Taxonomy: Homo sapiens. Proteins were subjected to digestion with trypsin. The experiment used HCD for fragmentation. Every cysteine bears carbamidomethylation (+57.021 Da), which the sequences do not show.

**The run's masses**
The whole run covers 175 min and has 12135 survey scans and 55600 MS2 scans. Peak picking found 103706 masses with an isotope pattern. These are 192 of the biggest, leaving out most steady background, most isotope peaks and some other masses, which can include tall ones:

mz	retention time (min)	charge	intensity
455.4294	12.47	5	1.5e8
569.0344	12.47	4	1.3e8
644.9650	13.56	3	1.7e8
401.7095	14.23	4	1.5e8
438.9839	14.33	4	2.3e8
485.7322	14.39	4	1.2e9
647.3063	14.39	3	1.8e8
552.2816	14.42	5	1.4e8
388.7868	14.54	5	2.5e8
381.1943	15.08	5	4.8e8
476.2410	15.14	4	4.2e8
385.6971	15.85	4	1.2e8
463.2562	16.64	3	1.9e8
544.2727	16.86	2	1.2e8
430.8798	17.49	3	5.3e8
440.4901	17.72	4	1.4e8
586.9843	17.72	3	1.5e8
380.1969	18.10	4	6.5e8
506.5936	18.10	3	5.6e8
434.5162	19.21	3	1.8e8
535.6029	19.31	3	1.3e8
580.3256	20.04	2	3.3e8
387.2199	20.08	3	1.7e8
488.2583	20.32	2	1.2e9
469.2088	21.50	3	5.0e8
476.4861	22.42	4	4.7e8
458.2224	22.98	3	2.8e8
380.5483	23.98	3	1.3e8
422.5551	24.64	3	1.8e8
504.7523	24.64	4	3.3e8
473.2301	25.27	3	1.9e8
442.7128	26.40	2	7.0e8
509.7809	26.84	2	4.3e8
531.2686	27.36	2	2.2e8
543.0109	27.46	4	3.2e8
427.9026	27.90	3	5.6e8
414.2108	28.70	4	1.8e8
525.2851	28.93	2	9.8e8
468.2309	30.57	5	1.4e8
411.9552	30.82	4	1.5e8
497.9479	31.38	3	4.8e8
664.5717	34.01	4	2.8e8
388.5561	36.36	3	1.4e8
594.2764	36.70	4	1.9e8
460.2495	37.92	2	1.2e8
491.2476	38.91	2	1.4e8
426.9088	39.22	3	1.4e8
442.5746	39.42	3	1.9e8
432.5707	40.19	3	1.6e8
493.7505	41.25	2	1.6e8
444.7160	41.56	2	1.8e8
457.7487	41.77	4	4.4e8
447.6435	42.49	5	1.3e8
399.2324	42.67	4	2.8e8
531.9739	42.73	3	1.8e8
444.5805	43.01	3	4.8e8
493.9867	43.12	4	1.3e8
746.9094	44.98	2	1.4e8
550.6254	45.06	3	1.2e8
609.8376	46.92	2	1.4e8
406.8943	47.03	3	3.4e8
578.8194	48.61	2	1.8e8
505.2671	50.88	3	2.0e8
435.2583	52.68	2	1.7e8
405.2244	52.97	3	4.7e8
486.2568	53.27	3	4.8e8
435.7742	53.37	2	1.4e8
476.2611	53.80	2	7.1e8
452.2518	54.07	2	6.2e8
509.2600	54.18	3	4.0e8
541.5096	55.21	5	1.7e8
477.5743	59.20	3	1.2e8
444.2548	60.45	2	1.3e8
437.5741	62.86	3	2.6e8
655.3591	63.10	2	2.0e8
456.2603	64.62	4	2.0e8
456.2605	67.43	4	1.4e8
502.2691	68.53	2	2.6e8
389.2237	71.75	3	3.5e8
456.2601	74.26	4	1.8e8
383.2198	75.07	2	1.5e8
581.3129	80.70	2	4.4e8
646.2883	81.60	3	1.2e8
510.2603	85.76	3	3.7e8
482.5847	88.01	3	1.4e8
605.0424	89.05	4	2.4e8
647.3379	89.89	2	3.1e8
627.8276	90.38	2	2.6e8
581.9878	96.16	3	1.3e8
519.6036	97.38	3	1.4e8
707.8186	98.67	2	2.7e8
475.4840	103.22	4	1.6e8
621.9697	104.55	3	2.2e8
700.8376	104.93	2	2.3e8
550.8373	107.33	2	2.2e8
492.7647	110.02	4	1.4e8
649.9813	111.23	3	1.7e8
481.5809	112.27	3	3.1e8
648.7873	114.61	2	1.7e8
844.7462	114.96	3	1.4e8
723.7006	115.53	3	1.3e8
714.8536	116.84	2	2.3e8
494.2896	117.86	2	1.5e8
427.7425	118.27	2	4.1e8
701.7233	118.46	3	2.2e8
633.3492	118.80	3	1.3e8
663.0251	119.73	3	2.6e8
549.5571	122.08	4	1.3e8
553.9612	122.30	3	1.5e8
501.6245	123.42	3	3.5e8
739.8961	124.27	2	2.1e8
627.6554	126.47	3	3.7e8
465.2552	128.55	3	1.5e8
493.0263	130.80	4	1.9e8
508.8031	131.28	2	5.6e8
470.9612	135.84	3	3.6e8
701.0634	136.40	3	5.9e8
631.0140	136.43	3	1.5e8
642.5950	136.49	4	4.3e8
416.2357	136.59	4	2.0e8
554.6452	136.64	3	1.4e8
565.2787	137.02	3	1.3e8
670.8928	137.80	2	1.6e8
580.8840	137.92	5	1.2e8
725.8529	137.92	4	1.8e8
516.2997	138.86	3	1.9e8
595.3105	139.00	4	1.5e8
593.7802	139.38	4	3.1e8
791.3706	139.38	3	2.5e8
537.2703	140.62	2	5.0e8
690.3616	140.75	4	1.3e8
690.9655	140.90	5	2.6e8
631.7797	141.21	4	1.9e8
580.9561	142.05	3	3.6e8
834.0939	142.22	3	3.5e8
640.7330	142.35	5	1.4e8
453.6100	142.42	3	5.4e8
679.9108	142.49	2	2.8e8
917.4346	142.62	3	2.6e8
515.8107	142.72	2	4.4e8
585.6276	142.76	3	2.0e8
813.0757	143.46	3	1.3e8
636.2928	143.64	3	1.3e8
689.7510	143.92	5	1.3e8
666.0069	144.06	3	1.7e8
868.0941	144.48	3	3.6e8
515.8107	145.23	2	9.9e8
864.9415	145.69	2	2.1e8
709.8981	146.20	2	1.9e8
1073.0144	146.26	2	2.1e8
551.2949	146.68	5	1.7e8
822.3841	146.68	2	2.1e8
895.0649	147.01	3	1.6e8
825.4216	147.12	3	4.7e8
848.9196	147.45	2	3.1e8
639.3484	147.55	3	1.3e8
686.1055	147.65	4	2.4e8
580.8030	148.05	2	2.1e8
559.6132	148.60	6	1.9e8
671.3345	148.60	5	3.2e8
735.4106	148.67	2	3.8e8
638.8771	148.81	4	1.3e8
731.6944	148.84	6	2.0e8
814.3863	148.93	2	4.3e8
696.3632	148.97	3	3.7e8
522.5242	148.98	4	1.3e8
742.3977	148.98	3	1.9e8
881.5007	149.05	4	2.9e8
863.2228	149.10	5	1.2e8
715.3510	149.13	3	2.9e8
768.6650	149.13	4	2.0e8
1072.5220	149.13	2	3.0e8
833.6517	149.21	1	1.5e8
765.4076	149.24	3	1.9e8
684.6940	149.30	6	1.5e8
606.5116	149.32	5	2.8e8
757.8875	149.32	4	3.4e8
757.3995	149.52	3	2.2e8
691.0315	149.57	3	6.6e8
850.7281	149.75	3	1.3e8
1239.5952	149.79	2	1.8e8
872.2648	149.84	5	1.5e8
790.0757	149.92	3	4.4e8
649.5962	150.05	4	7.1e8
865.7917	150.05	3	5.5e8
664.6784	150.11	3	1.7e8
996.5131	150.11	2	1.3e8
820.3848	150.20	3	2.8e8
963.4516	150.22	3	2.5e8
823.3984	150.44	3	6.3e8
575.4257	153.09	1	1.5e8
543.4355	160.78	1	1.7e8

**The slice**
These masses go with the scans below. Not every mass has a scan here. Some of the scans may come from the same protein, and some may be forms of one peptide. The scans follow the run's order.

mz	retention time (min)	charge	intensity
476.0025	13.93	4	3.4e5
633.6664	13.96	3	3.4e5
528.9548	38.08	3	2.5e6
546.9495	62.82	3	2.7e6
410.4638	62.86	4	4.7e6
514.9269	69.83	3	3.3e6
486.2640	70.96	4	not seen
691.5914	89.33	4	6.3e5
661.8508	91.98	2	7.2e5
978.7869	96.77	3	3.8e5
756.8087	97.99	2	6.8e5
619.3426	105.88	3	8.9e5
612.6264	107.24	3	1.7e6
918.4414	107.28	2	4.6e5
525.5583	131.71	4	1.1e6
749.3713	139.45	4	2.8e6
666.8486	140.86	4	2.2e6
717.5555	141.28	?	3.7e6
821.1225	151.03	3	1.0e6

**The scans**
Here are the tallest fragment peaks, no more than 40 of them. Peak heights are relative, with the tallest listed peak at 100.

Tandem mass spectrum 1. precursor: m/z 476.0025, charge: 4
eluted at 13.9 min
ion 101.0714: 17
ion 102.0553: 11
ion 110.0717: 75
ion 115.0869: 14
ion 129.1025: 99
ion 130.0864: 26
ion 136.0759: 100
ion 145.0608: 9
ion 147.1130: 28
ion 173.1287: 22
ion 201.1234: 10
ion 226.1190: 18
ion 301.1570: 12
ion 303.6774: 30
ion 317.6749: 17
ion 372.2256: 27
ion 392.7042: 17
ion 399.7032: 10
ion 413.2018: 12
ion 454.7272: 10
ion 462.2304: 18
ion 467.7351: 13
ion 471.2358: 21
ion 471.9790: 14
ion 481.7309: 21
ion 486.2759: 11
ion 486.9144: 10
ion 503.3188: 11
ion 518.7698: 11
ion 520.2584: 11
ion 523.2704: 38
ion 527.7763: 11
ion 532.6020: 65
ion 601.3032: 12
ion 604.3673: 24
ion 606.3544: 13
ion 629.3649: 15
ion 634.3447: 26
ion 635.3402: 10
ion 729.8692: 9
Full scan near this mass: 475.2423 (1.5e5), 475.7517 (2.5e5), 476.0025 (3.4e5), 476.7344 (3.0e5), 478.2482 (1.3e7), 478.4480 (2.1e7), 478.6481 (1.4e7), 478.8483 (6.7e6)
Peak assignments: 147.1130 (y1), 503.3188 (y4), 604.3673 (y5), 520.2584 (b9^2), 129.1025 (y1-H2O), 130.0864 (y1-NH3), 471.2358 (precursor-NH3^4), 101.0714 (imm(Q)), 102.0553 (imm(E)), 110.0717 (imm(H))
Likeliest peptide: KTVDHTVEEQQTEKVK selected as M+2 (prob. 90%)

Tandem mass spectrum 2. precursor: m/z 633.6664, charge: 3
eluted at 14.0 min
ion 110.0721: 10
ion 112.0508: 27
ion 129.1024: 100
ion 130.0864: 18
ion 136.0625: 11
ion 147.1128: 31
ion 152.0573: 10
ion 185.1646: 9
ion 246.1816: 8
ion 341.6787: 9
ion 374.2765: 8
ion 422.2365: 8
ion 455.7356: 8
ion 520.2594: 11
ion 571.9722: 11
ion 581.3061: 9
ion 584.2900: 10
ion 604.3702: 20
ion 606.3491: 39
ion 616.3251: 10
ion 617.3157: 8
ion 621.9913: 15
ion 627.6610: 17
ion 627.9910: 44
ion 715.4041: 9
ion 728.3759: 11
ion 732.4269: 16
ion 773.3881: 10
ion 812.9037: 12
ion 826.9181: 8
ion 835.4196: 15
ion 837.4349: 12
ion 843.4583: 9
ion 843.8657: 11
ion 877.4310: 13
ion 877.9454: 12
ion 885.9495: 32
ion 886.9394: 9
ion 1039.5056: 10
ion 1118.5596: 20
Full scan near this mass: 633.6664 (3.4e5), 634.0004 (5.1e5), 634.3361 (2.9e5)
Peak assignments: 147.1128 (y1), 246.1816 (y2), 374.2765 (y3), 604.3702 (y5), 732.4269 (y6), 1118.5596 (y9), 728.3759 (y12^2), 835.4196 (y14^2), 885.9495 (y15^2), 581.3061 (b5), 341.6787 (b6^2), 455.7356 (b8^2), 1039.5056 (b9), 520.2594 (b9^2), 584.2900 (b10^2), 129.1024 (y1-H2O), 130.0864 (y1-NH3), 715.4041 (y6-NH3), 843.4583 (y7-NH3), 422.2365 (y7-NH3^2), 826.9181 (y14-NH3^2), 877.4310 (y15-NH3^2), 627.6610 (precursor-H2O^3), 627.9910 (precursor-NH3^3), 110.0721 (imm(H))
Likeliest peptide: KTVDHTVEEQQTEKVK (prob. 99%)

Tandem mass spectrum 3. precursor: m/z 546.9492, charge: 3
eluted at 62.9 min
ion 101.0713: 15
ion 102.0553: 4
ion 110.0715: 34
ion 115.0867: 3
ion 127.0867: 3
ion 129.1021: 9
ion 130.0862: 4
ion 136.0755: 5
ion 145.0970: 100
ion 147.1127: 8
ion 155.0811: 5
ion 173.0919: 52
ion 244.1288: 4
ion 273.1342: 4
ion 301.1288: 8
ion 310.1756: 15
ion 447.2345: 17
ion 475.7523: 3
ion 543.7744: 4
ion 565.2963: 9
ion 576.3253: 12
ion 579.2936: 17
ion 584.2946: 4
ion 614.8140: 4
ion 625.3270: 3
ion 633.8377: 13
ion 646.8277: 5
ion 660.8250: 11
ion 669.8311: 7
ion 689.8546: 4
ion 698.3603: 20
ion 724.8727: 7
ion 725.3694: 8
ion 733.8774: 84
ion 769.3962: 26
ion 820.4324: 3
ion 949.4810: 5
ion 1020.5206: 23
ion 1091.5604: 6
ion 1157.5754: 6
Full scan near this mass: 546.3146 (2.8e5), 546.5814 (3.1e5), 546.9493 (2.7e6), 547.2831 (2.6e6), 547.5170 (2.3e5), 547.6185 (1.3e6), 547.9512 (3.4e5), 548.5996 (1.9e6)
Peak assignments: 147.1127 (y1), 310.1756 (y2), 447.2345 (y3), 584.2946 (y4), 576.3253 (y9^2), 633.8377 (y10^2), 698.3603 (y11^2), 733.8774 (y12^2), 769.3962 (y13^2), 173.0919 (b2), 244.1288 (b3), 129.1021 (y1-H2O), 130.0862 (y1-NH3), 475.7523 (y7-NH3^2), 625.3270 (y10-NH3^2), 724.8727 (y12-H2O^2), 725.3694 (y12-NH3^2), 155.0811 (b2-H2O), 145.0970 (a2), 273.1342 (internal-HY-CO), 301.1288 (internal-HY), 102.0553 (imm(E)), 110.0715 (imm(H)), 136.0755 (imm(Y))
Likeliest peptide: TAAEDAIRNLHHYK (prob. 99%)

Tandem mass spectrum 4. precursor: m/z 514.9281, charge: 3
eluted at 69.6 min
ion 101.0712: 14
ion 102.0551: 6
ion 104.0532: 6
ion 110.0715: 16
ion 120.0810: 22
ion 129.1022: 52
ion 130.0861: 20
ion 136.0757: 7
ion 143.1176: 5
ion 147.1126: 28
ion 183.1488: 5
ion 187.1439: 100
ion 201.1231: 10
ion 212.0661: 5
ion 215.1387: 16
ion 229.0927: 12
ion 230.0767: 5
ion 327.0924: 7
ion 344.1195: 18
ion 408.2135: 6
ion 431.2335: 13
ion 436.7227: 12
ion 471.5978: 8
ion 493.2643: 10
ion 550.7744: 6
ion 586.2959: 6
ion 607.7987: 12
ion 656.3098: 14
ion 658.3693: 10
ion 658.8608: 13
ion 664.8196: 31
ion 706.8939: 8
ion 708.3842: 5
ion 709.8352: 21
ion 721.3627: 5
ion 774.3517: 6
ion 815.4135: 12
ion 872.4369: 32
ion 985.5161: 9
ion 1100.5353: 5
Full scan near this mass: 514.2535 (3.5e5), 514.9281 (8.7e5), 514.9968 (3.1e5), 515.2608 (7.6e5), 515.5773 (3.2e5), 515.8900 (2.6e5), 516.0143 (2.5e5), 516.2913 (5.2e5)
Peak assignments: 147.1126 (y1), 815.4135 (y6), 408.2135 (y6^2), 872.4369 (y7), 436.7227 (y7^2), 985.5161 (y8), 493.2643 (y8^2), 550.7744 (y9^2), 607.7987 (y10^2), 664.8196 (y11^2), 721.3627 (y12^2), 215.1387 (b2), 129.1022 (y1-H2O), 130.0861 (y1-NH3), 656.3098 (y11-NH3^2), 187.1439 (a2), 229.0927 (internal-NN), 230.0767 (internal-ND), 344.1195 (internal-NND)
Likeliest peptide: TLNNDLGPNWRDK (prob. 99%)

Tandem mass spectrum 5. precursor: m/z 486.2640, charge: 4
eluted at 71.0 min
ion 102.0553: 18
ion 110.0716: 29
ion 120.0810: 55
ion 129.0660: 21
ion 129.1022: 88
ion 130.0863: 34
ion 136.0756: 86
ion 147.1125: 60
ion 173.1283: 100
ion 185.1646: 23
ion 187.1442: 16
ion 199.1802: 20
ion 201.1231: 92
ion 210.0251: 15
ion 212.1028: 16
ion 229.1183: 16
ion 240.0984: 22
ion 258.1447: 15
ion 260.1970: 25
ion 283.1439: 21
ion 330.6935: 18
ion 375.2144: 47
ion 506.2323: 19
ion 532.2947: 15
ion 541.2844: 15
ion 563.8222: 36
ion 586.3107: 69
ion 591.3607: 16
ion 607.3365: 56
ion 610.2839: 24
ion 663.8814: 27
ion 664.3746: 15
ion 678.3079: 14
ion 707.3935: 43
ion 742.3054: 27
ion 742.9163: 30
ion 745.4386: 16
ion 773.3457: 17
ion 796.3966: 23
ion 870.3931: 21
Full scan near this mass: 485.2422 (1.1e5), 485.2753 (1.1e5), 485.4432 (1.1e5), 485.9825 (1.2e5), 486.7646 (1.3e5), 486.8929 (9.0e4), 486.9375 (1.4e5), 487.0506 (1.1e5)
Peak assignments: 147.1125 (y1), 563.8222 (y10^2), 607.3365 (y11^2), 663.8814 (y12^2), 707.3935 (y13^2), 742.9163 (y14^2), 201.1231 (b2), 129.1022 (y1-H2O), 130.0863 (y1-NH3), 173.1283 (a2), 102.0553 (imm(E))
Likeliest peptide: SLEQASLSPLGDRRPSTK (prob. 90%)

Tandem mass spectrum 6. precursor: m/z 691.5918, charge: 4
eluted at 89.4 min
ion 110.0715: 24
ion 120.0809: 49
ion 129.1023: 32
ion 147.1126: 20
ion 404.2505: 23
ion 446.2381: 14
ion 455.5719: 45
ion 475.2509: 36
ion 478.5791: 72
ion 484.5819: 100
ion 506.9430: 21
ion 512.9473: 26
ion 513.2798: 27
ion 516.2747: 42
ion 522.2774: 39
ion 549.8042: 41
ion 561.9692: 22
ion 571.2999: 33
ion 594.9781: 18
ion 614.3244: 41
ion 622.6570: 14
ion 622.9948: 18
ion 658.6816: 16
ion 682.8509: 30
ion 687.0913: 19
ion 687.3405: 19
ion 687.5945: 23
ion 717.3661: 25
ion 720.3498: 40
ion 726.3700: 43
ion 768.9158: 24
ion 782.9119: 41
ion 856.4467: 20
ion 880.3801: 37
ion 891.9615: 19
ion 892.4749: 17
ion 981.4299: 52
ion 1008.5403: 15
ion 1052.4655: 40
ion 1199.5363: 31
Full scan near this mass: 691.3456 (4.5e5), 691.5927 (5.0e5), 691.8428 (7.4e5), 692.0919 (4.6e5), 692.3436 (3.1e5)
Peak assignments: 147.1126 (y1), 404.2505 (y4), 720.3498 (y7), 880.3801 (y8), 981.4299 (y9), 1052.4655 (y10), 1199.5363 (y11), 549.8042 (b10^2), 614.3244 (b11^2), 682.8509 (b12^2), 455.5719 (b12^3), 726.3700 (b13^2), 484.5819 (b13^3), 782.9119 (b14^2), 522.2774 (b14^3), 856.4467 (b15^2), 571.2999 (b15^3), 891.9615 (b16^2), 594.9781 (b16^3), 129.1023 (y1-H2O), 717.3661 (b13-H2O^2), 687.0913 (precursor-H2O^4), 687.3405 (precursor-NH3^4), 110.0715 (imm(H)), 120.0809 (imm(F)), 687.5945 (precursor-NH3^4 M+1)
Likeliest peptide: SAVNRIRVSDEHSLFATCSNDGTVK (prob. 90%)

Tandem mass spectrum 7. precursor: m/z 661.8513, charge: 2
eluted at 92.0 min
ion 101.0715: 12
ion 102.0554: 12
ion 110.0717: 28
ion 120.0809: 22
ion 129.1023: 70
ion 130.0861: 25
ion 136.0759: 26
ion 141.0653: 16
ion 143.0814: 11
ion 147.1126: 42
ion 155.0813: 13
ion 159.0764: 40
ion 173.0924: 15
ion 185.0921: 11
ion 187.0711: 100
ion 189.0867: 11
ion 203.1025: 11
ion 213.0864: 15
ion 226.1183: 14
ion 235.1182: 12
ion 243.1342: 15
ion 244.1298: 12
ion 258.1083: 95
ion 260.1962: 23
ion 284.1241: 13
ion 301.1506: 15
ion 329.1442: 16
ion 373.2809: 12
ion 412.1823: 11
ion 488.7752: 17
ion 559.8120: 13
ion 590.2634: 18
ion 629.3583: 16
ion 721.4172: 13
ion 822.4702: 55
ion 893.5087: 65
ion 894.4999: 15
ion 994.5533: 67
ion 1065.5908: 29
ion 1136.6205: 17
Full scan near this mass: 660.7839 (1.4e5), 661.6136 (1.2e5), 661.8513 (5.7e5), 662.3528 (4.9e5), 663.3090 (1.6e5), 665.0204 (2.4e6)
Peak assignments: 147.1126 (y1), 260.1962 (y2), 373.2809 (y3), 721.4172 (y6), 822.4702 (y7), 893.5087 (y8), 994.5533 (y9), 1065.5908 (y10), 1136.6205 (y11), 187.0711 (b2), 258.1083 (b3), 329.1442 (b4), 129.1023 (y1-H2O), 130.0861 (y1-NH3), 488.7752 (y9-H2O^2), 559.8120 (y11-H2O^2), 412.1823 (b5-H2O), 159.0764 (a2), 301.1506 (a4), 143.0814 (internal-AA), 155.0813 (internal-AT-H2O), 173.0924 (internal-AT), 226.1183 (internal-AAT-H2O), 244.1298 (internal-AAT), 102.0554 (imm(E)), 120.0809 (imm(F))
Likeliest peptide: GEAATATNSFIIK (prob. 99%)

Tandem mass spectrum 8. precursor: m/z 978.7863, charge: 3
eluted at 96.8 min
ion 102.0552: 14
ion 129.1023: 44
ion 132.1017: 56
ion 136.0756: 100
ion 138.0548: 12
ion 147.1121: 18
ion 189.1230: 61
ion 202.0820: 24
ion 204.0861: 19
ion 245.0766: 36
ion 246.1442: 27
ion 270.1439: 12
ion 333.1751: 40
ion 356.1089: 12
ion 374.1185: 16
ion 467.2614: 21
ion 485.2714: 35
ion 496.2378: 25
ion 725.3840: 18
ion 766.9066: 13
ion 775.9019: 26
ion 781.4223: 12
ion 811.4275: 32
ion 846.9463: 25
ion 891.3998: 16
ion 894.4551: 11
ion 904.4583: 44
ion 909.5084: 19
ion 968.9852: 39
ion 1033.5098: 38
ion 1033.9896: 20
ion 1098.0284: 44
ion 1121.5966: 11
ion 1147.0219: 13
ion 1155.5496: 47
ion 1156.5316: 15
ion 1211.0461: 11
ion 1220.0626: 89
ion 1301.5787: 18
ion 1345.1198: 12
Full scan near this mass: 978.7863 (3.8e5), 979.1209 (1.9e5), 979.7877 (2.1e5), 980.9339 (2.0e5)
Peak assignments: 132.1017 (y1), 189.1230 (y2), 246.1442 (y3), 333.1751 (y4), 496.2378 (y5), 485.2714 (b5), 781.4223 (b8), 909.5084 (b9), 1121.5966 (b11), 725.3840 (b15^2), 775.9019 (b16^2), 811.4275 (b17^2), 846.9463 (b18^2), 904.4583 (b19^2), 968.9852 (b20^2), 1033.5098 (b21^2), 1098.0284 (b22^2), 1155.5496 (b23^2), 1220.0626 (b24^2), 1301.5787 (b25^2), 1345.1198 (b26^2), 467.2614 (b5-H2O), 766.9066 (b16-H2O^2), 1147.0219 (b23-NH3^2), 1211.0461 (b24-H2O^2), 202.0820 (internal-SGG), 245.0766 (internal-DE), 270.1439 (internal-PAT), 356.1089 (internal-DEE-H2O), 374.1185 (internal-DEE), 102.0552 (imm(E)), 136.0756 (imm(Y))
Likeliest peptide: KSPATPQAKPDGVTATAADEEEDEYSGGL (prob. 99%)

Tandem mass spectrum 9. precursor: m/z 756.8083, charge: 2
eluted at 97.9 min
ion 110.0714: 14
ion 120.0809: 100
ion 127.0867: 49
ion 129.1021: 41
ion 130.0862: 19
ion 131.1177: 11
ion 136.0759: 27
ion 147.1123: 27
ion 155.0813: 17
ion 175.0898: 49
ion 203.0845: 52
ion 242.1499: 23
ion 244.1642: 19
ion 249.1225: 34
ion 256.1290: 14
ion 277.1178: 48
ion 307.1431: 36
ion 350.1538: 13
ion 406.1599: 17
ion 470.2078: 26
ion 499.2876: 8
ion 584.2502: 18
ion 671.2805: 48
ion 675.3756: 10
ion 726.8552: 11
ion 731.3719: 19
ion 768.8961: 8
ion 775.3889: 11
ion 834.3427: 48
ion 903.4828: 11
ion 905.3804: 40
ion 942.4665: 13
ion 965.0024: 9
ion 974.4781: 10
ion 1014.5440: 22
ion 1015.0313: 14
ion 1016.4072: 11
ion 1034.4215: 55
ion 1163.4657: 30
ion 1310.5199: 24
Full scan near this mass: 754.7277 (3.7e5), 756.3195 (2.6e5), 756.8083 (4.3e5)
Peak assignments: 147.1123 (y1), 307.1431 (y2), 470.2078 (y3), 584.2502 (y4), 671.2805 (y5), 834.3427 (y6), 905.3804 (y7), 1034.4215 (y8), 1163.4657 (y9), 203.0845 (b2), 350.1538 (b3), 129.1021 (y1-H2O), 130.0862 (y1-NH3), 1016.4072 (y8-H2O), 175.0898 (a2), 249.1225 (internal-FE-CO), 277.1178 (internal-FE), 406.1599 (internal-FEE), 120.0809 (imm(F)), 136.0759 (imm(Y))
Likeliest peptide: AMFEEAYSNYCK (prob. 99%)

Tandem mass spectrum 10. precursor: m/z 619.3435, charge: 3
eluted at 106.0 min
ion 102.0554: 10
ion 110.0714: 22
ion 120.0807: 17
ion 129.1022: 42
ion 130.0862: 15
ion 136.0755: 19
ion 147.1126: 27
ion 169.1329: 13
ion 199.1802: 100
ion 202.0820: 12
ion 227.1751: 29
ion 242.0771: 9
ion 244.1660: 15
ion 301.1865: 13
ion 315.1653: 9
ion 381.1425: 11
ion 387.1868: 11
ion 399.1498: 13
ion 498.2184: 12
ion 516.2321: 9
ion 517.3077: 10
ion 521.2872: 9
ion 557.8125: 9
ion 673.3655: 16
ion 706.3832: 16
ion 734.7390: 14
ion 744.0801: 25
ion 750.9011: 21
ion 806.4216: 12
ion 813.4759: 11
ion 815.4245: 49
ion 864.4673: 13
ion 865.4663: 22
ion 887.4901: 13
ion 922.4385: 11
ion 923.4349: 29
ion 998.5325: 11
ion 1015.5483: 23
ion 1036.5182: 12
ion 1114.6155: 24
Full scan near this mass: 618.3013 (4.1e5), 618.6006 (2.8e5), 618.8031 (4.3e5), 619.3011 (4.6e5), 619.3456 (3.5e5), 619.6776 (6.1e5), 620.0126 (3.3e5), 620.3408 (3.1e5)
Peak assignments: 147.1126 (y1), 517.3077 (y4), 887.4901 (y7), 1015.5483 (y8), 1114.6155 (y9), 557.8125 (y9^2), 750.9011 (y13^2), 815.4245 (y14^2), 227.1751 (b2), 129.1022 (y1-H2O), 130.0862 (y1-NH3), 998.5325 (y8-NH3), 806.4216 (y14-H2O^2), 199.1802 (a2), 387.1868 (internal-GTEV), 102.0554 (imm(E))
Likeliest peptide: IIEGTEVVQEIQNKQK (prob. 90%)

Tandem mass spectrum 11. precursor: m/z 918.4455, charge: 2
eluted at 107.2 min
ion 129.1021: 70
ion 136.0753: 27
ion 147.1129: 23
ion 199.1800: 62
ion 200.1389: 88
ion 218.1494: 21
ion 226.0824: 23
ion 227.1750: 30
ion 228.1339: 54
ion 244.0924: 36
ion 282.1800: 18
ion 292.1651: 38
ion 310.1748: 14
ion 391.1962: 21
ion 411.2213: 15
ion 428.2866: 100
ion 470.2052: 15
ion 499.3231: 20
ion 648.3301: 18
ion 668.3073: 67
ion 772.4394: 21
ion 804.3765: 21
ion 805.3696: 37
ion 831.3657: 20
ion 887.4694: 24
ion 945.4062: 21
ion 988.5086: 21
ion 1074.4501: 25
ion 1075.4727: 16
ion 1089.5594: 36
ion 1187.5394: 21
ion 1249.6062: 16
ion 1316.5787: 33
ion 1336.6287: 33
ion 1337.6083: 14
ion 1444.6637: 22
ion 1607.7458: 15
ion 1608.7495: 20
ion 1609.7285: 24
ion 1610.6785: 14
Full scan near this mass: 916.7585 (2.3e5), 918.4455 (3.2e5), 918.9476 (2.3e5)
Peak assignments: 147.1129 (y1), 310.1748 (y2), 470.2052 (y3), 668.3073 (y5), 831.3657 (y6), 945.4062 (y7), 1074.4501 (y8), 1187.5394 (y9), 1316.5787 (y10), 1444.6637 (y11), 1607.7458 (y12), 804.3765 (y12^2), 228.1339 (b2), 391.1962 (b3), 648.3301 (b5), 129.1021 (y1-H2O), 292.1651 (y2-H2O), 200.1389 (a2), 226.0824 (internal-EN-H2O), 244.0924 (internal-EN), 136.0753 (imm(Y)), 1608.7495 (y12 M+1)
Likeliest peptide: NIYKEIENYPTCYK selected as M+1 (prob. 90%)

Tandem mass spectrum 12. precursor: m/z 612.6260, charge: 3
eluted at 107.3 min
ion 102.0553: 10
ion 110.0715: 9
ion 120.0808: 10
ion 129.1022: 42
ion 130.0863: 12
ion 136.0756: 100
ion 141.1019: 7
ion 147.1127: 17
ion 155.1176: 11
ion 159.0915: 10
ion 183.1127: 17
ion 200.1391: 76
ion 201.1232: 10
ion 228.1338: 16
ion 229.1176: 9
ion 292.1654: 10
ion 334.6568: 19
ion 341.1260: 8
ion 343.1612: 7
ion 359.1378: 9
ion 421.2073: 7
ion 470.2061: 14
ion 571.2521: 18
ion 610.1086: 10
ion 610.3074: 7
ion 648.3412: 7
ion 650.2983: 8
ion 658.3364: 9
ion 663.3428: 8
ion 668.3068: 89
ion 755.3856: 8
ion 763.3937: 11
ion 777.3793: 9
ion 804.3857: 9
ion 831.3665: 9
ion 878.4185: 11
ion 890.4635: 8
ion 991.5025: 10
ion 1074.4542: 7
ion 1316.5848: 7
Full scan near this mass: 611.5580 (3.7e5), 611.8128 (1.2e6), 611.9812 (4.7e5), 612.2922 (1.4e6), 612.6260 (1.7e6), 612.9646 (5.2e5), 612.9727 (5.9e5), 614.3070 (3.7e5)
Peak assignments: 147.1127 (y1), 470.2061 (y3), 571.2521 (y4), 668.3068 (y5), 334.6568 (y5^2), 831.3665 (y6), 1074.4542 (y8), 1316.5848 (y10), 228.1338 (b2), 648.3412 (b5), 890.4635 (b7), 129.1022 (y1-H2O), 130.0863 (y1-NH3), 292.1654 (y2-H2O), 650.2983 (y5-H2O), 200.1391 (a2), 341.1260 (internal-PTC-H2O), 359.1378 (internal-PTC), 421.2073 (internal-YKE), 102.0553 (imm(E)), 136.0756 (imm(Y))
Likeliest peptide: NIYKEIENYPTCYK selected as M+1 (prob. 99%)

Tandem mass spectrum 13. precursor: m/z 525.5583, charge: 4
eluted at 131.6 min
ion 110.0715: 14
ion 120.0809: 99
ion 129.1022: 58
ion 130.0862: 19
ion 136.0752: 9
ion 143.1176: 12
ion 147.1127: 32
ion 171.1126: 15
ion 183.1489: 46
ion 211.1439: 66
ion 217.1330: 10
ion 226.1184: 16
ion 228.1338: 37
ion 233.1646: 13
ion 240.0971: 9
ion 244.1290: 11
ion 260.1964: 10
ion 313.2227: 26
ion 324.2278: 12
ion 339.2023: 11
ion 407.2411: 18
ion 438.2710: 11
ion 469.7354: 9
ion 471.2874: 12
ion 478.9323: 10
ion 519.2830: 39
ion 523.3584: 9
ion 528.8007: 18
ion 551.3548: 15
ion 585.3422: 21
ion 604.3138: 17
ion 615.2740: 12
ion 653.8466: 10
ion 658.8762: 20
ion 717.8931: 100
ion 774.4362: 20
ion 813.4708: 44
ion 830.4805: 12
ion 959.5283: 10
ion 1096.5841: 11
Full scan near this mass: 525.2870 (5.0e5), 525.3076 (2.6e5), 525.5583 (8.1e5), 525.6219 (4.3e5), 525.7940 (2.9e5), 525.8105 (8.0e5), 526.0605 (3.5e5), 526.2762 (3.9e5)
Peak assignments: 147.1127 (y1), 830.4805 (y8), 959.5283 (y9), 1096.5841 (y10), 717.8931 (y13^2), 478.9323 (y13^3), 774.4362 (y14^2), 171.1126 (b2), 228.1338 (b3), 438.2710 (b5), 551.3548 (b6), 129.1022 (y1-H2O), 130.0862 (y1-NH3), 604.3138 (y11-NH3^2), 143.1176 (a2), 523.3584 (a6), 183.1489 (internal-LP-CO), 211.1439 (internal-LP), 324.2278 (internal-LPL), 339.2023 (internal-PIQ), 110.0715 (imm(H))
Likeliest peptide: IGGLPLIPIQHEGNATLARK selected as M+1 (prob. 90%)

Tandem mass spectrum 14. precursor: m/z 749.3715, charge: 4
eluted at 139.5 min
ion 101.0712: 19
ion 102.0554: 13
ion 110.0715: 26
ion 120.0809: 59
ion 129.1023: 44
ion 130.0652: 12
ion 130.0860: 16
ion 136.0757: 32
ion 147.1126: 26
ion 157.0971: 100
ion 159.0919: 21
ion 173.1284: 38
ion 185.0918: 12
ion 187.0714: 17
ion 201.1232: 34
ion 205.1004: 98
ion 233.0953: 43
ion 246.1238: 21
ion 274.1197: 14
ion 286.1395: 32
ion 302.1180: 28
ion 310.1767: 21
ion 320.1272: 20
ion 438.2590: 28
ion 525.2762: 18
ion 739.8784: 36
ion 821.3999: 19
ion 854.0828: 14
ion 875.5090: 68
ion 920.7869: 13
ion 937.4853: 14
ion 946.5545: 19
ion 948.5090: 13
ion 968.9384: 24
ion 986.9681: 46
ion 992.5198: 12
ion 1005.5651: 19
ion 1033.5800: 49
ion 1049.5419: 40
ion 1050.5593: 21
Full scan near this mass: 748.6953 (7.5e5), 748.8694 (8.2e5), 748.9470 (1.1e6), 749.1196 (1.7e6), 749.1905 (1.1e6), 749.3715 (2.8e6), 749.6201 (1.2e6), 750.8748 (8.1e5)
Peak assignments: 147.1126 (y1), 875.5090 (y7), 438.2590 (y7^2), 946.5545 (y8), 1033.5800 (y9), 854.0828 (y23^3), 920.7869 (y25^3), 233.0953 (b2), 320.1272 (b3), 129.1023 (y1-H2O), 130.0860 (y1-NH3), 302.1180 (b3-H2O), 205.1004 (a2), 173.1284 (internal-SI-CO), 187.0714 (internal-GE), 201.1232 (internal-SI), 101.0712 (imm(Q)), 102.0554 (imm(E)), 110.0715 (imm(H)), 120.0809 (imm(F)), 136.0757 (imm(Y))
Likeliest peptide: TMSIVSYNHLGNNDGENLSAPLQFRSK selected as M+2 (prob. 85%)

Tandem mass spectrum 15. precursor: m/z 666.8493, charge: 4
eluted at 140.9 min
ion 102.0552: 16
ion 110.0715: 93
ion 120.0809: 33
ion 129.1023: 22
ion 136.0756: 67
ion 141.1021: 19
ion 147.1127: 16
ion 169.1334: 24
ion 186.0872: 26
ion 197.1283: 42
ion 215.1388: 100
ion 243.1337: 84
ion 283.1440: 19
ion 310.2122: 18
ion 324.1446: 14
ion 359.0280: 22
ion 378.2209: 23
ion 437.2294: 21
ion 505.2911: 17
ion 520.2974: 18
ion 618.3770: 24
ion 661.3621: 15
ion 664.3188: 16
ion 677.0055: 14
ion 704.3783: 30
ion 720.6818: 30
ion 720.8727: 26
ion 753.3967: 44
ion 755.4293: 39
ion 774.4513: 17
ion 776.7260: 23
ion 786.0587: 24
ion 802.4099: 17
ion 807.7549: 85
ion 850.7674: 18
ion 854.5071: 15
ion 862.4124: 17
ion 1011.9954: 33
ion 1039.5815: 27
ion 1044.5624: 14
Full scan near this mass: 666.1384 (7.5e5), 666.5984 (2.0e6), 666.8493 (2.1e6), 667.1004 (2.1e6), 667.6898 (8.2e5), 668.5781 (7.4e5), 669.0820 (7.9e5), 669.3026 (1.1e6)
Peak assignments: 147.1127 (y1), 505.2911 (y4), 618.3770 (y5), 755.4293 (y6), 378.2209 (y6^2), 854.5071 (y7), 1039.5815 (y9), 520.2974 (y9^2), 661.3621 (y18^3), 704.3783 (y19^3), 753.3967 (y20^3), 807.7549 (y21^3), 850.7674 (y22^3), 243.1337 (b2), 129.1023 (y1-H2O), 215.1388 (a2), 186.0872 (internal-GQ), 102.0552 (imm(E)), 110.0715 (imm(H)), 120.0809 (imm(F)), 136.0756 (imm(Y))
Likeliest peptide: LEYFEERPFAAASIGQVHLARMK selected as M+1 (prob. 99%)

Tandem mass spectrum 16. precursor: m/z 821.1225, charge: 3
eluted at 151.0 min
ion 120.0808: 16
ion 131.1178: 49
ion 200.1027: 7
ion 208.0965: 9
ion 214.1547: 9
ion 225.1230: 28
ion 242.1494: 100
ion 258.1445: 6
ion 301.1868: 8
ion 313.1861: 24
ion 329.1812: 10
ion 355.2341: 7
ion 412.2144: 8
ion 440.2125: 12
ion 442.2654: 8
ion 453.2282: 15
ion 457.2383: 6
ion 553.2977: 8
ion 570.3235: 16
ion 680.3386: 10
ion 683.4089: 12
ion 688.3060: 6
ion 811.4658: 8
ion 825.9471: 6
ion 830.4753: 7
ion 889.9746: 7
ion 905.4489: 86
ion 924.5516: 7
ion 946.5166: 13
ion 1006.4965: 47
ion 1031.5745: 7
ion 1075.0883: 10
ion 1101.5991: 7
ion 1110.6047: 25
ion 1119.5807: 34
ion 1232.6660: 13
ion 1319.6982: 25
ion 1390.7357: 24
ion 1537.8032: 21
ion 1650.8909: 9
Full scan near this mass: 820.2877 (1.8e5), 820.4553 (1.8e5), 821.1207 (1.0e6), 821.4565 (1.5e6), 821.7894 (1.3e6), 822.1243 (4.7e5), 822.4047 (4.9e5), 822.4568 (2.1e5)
Peak assignments: 680.3386 (y6), 905.4489 (y8), 453.2282 (y8^2), 1006.4965 (y9), 1119.5807 (y10), 1232.6660 (y11), 1319.6982 (y12), 1390.7357 (y13), 1537.8032 (y14), 1650.8909 (y15), 825.9471 (y15^2), 889.9746 (y16^2), 946.5166 (y17^2), 1031.5745 (y19^2), 1075.0883 (y20^2), 1110.6047 (y21^2), 242.1494 (b2), 313.1861 (b3), 457.2383 (b5), 570.3235 (b6), 683.4089 (b7), 811.4658 (b8), 924.5516 (b9), 1101.5991 (y21-H2O^2), 225.1230 (b2-NH3), 440.2125 (b5-NH3), 553.2977 (b6-NH3), 214.1547 (a2), 200.1027 (internal-QA), 258.1445 (internal-SGI), 329.1812 (internal-ASGI), 355.2341 (internal-ILQ), 688.3060 (internal-PQSSCK), 120.0808 (imm(F))
Likeliest peptide: IQASGILQLFASLLTPQSSCKAK (prob. 99%)

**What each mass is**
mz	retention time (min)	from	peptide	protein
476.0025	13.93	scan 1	KTVDHTVEEQQTEKVK selected as M+2	ARAP2
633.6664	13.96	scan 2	KTVDHTVEEQQTEKVK	ARAP2
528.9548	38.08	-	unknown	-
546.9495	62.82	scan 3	TAAEDAIRNLHHYK	RBM4 (or a close relative)
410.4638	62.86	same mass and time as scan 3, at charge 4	TAAEDAIRNLHHYK	RBM4 (or a close relative)
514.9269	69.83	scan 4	TLNNDLGPNWRDK	COQ8A
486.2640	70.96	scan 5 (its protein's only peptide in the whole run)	SLEQASLSPLGDRRPSTK	CNK3/IPCEF1 (or a close relative) (rests on one peptide)
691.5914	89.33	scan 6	SAVNRIRVSDEHSLFATCSNDGTVK	PIK3R4
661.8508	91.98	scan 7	GEAATATNSFIIK	ARAP2
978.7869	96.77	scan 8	KSPATPQAKPDGVTATAADEEEDEYSGGL	NAPG
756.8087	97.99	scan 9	AMFEEAYSNYCK	COQ8A
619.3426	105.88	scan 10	IIEGTEVVQEIQNKQK	PIK3R4
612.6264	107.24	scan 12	NIYKEIENYPTCYK selected as M+1	NAPG
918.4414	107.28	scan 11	NIYKEIENYPTCYK selected as M+1	NAPG
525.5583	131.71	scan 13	IGGLPLIPIQHEGNATLARK selected as M+1	ARAP2
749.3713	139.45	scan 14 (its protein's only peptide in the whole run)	TMSIVSYNHLGNNDGENLSAPLQFRSK selected as M+2	ISYNA1 (rests on one peptide)
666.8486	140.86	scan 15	LEYFEERPFAAASIGQVHLARMK selected as M+1	COQ8A
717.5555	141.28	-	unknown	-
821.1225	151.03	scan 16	IQASGILQLFASLLTPQSSCKAK	RAP1GDS1

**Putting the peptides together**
- Scans 1, 2, 7 and 13: 3 peptides of Arf-GAP with Rho-GAP domain, ANK repeat and PH domain-containing protein 2 (ARAP2, Q8WZ64). These scans cover residues 185-200, 364-376 and 1559-1578 of its 1704 residues.
- Scans 4, 9 and 15: 3 peptides of Atypical kinase COQ8A, mitochondrial (COQ8A, Q8NI60). These scans cover residues 315-350 and 631-642 of its 647 residues.
- Scans 6 and 10: 2 peptides of Phosphoinositide 3-kinase regulatory subunit 4 (PIK3R4, Q99570). These scans cover residues 994-1018 and 1294-1309 of its 1358 residues.
- Scans 8, 11 and 12: 2 peptides of Gamma-soluble NSF attachment protein (NAPG, Q99747). These scans cover residues 182-195 and 283-311 of its 312 residues.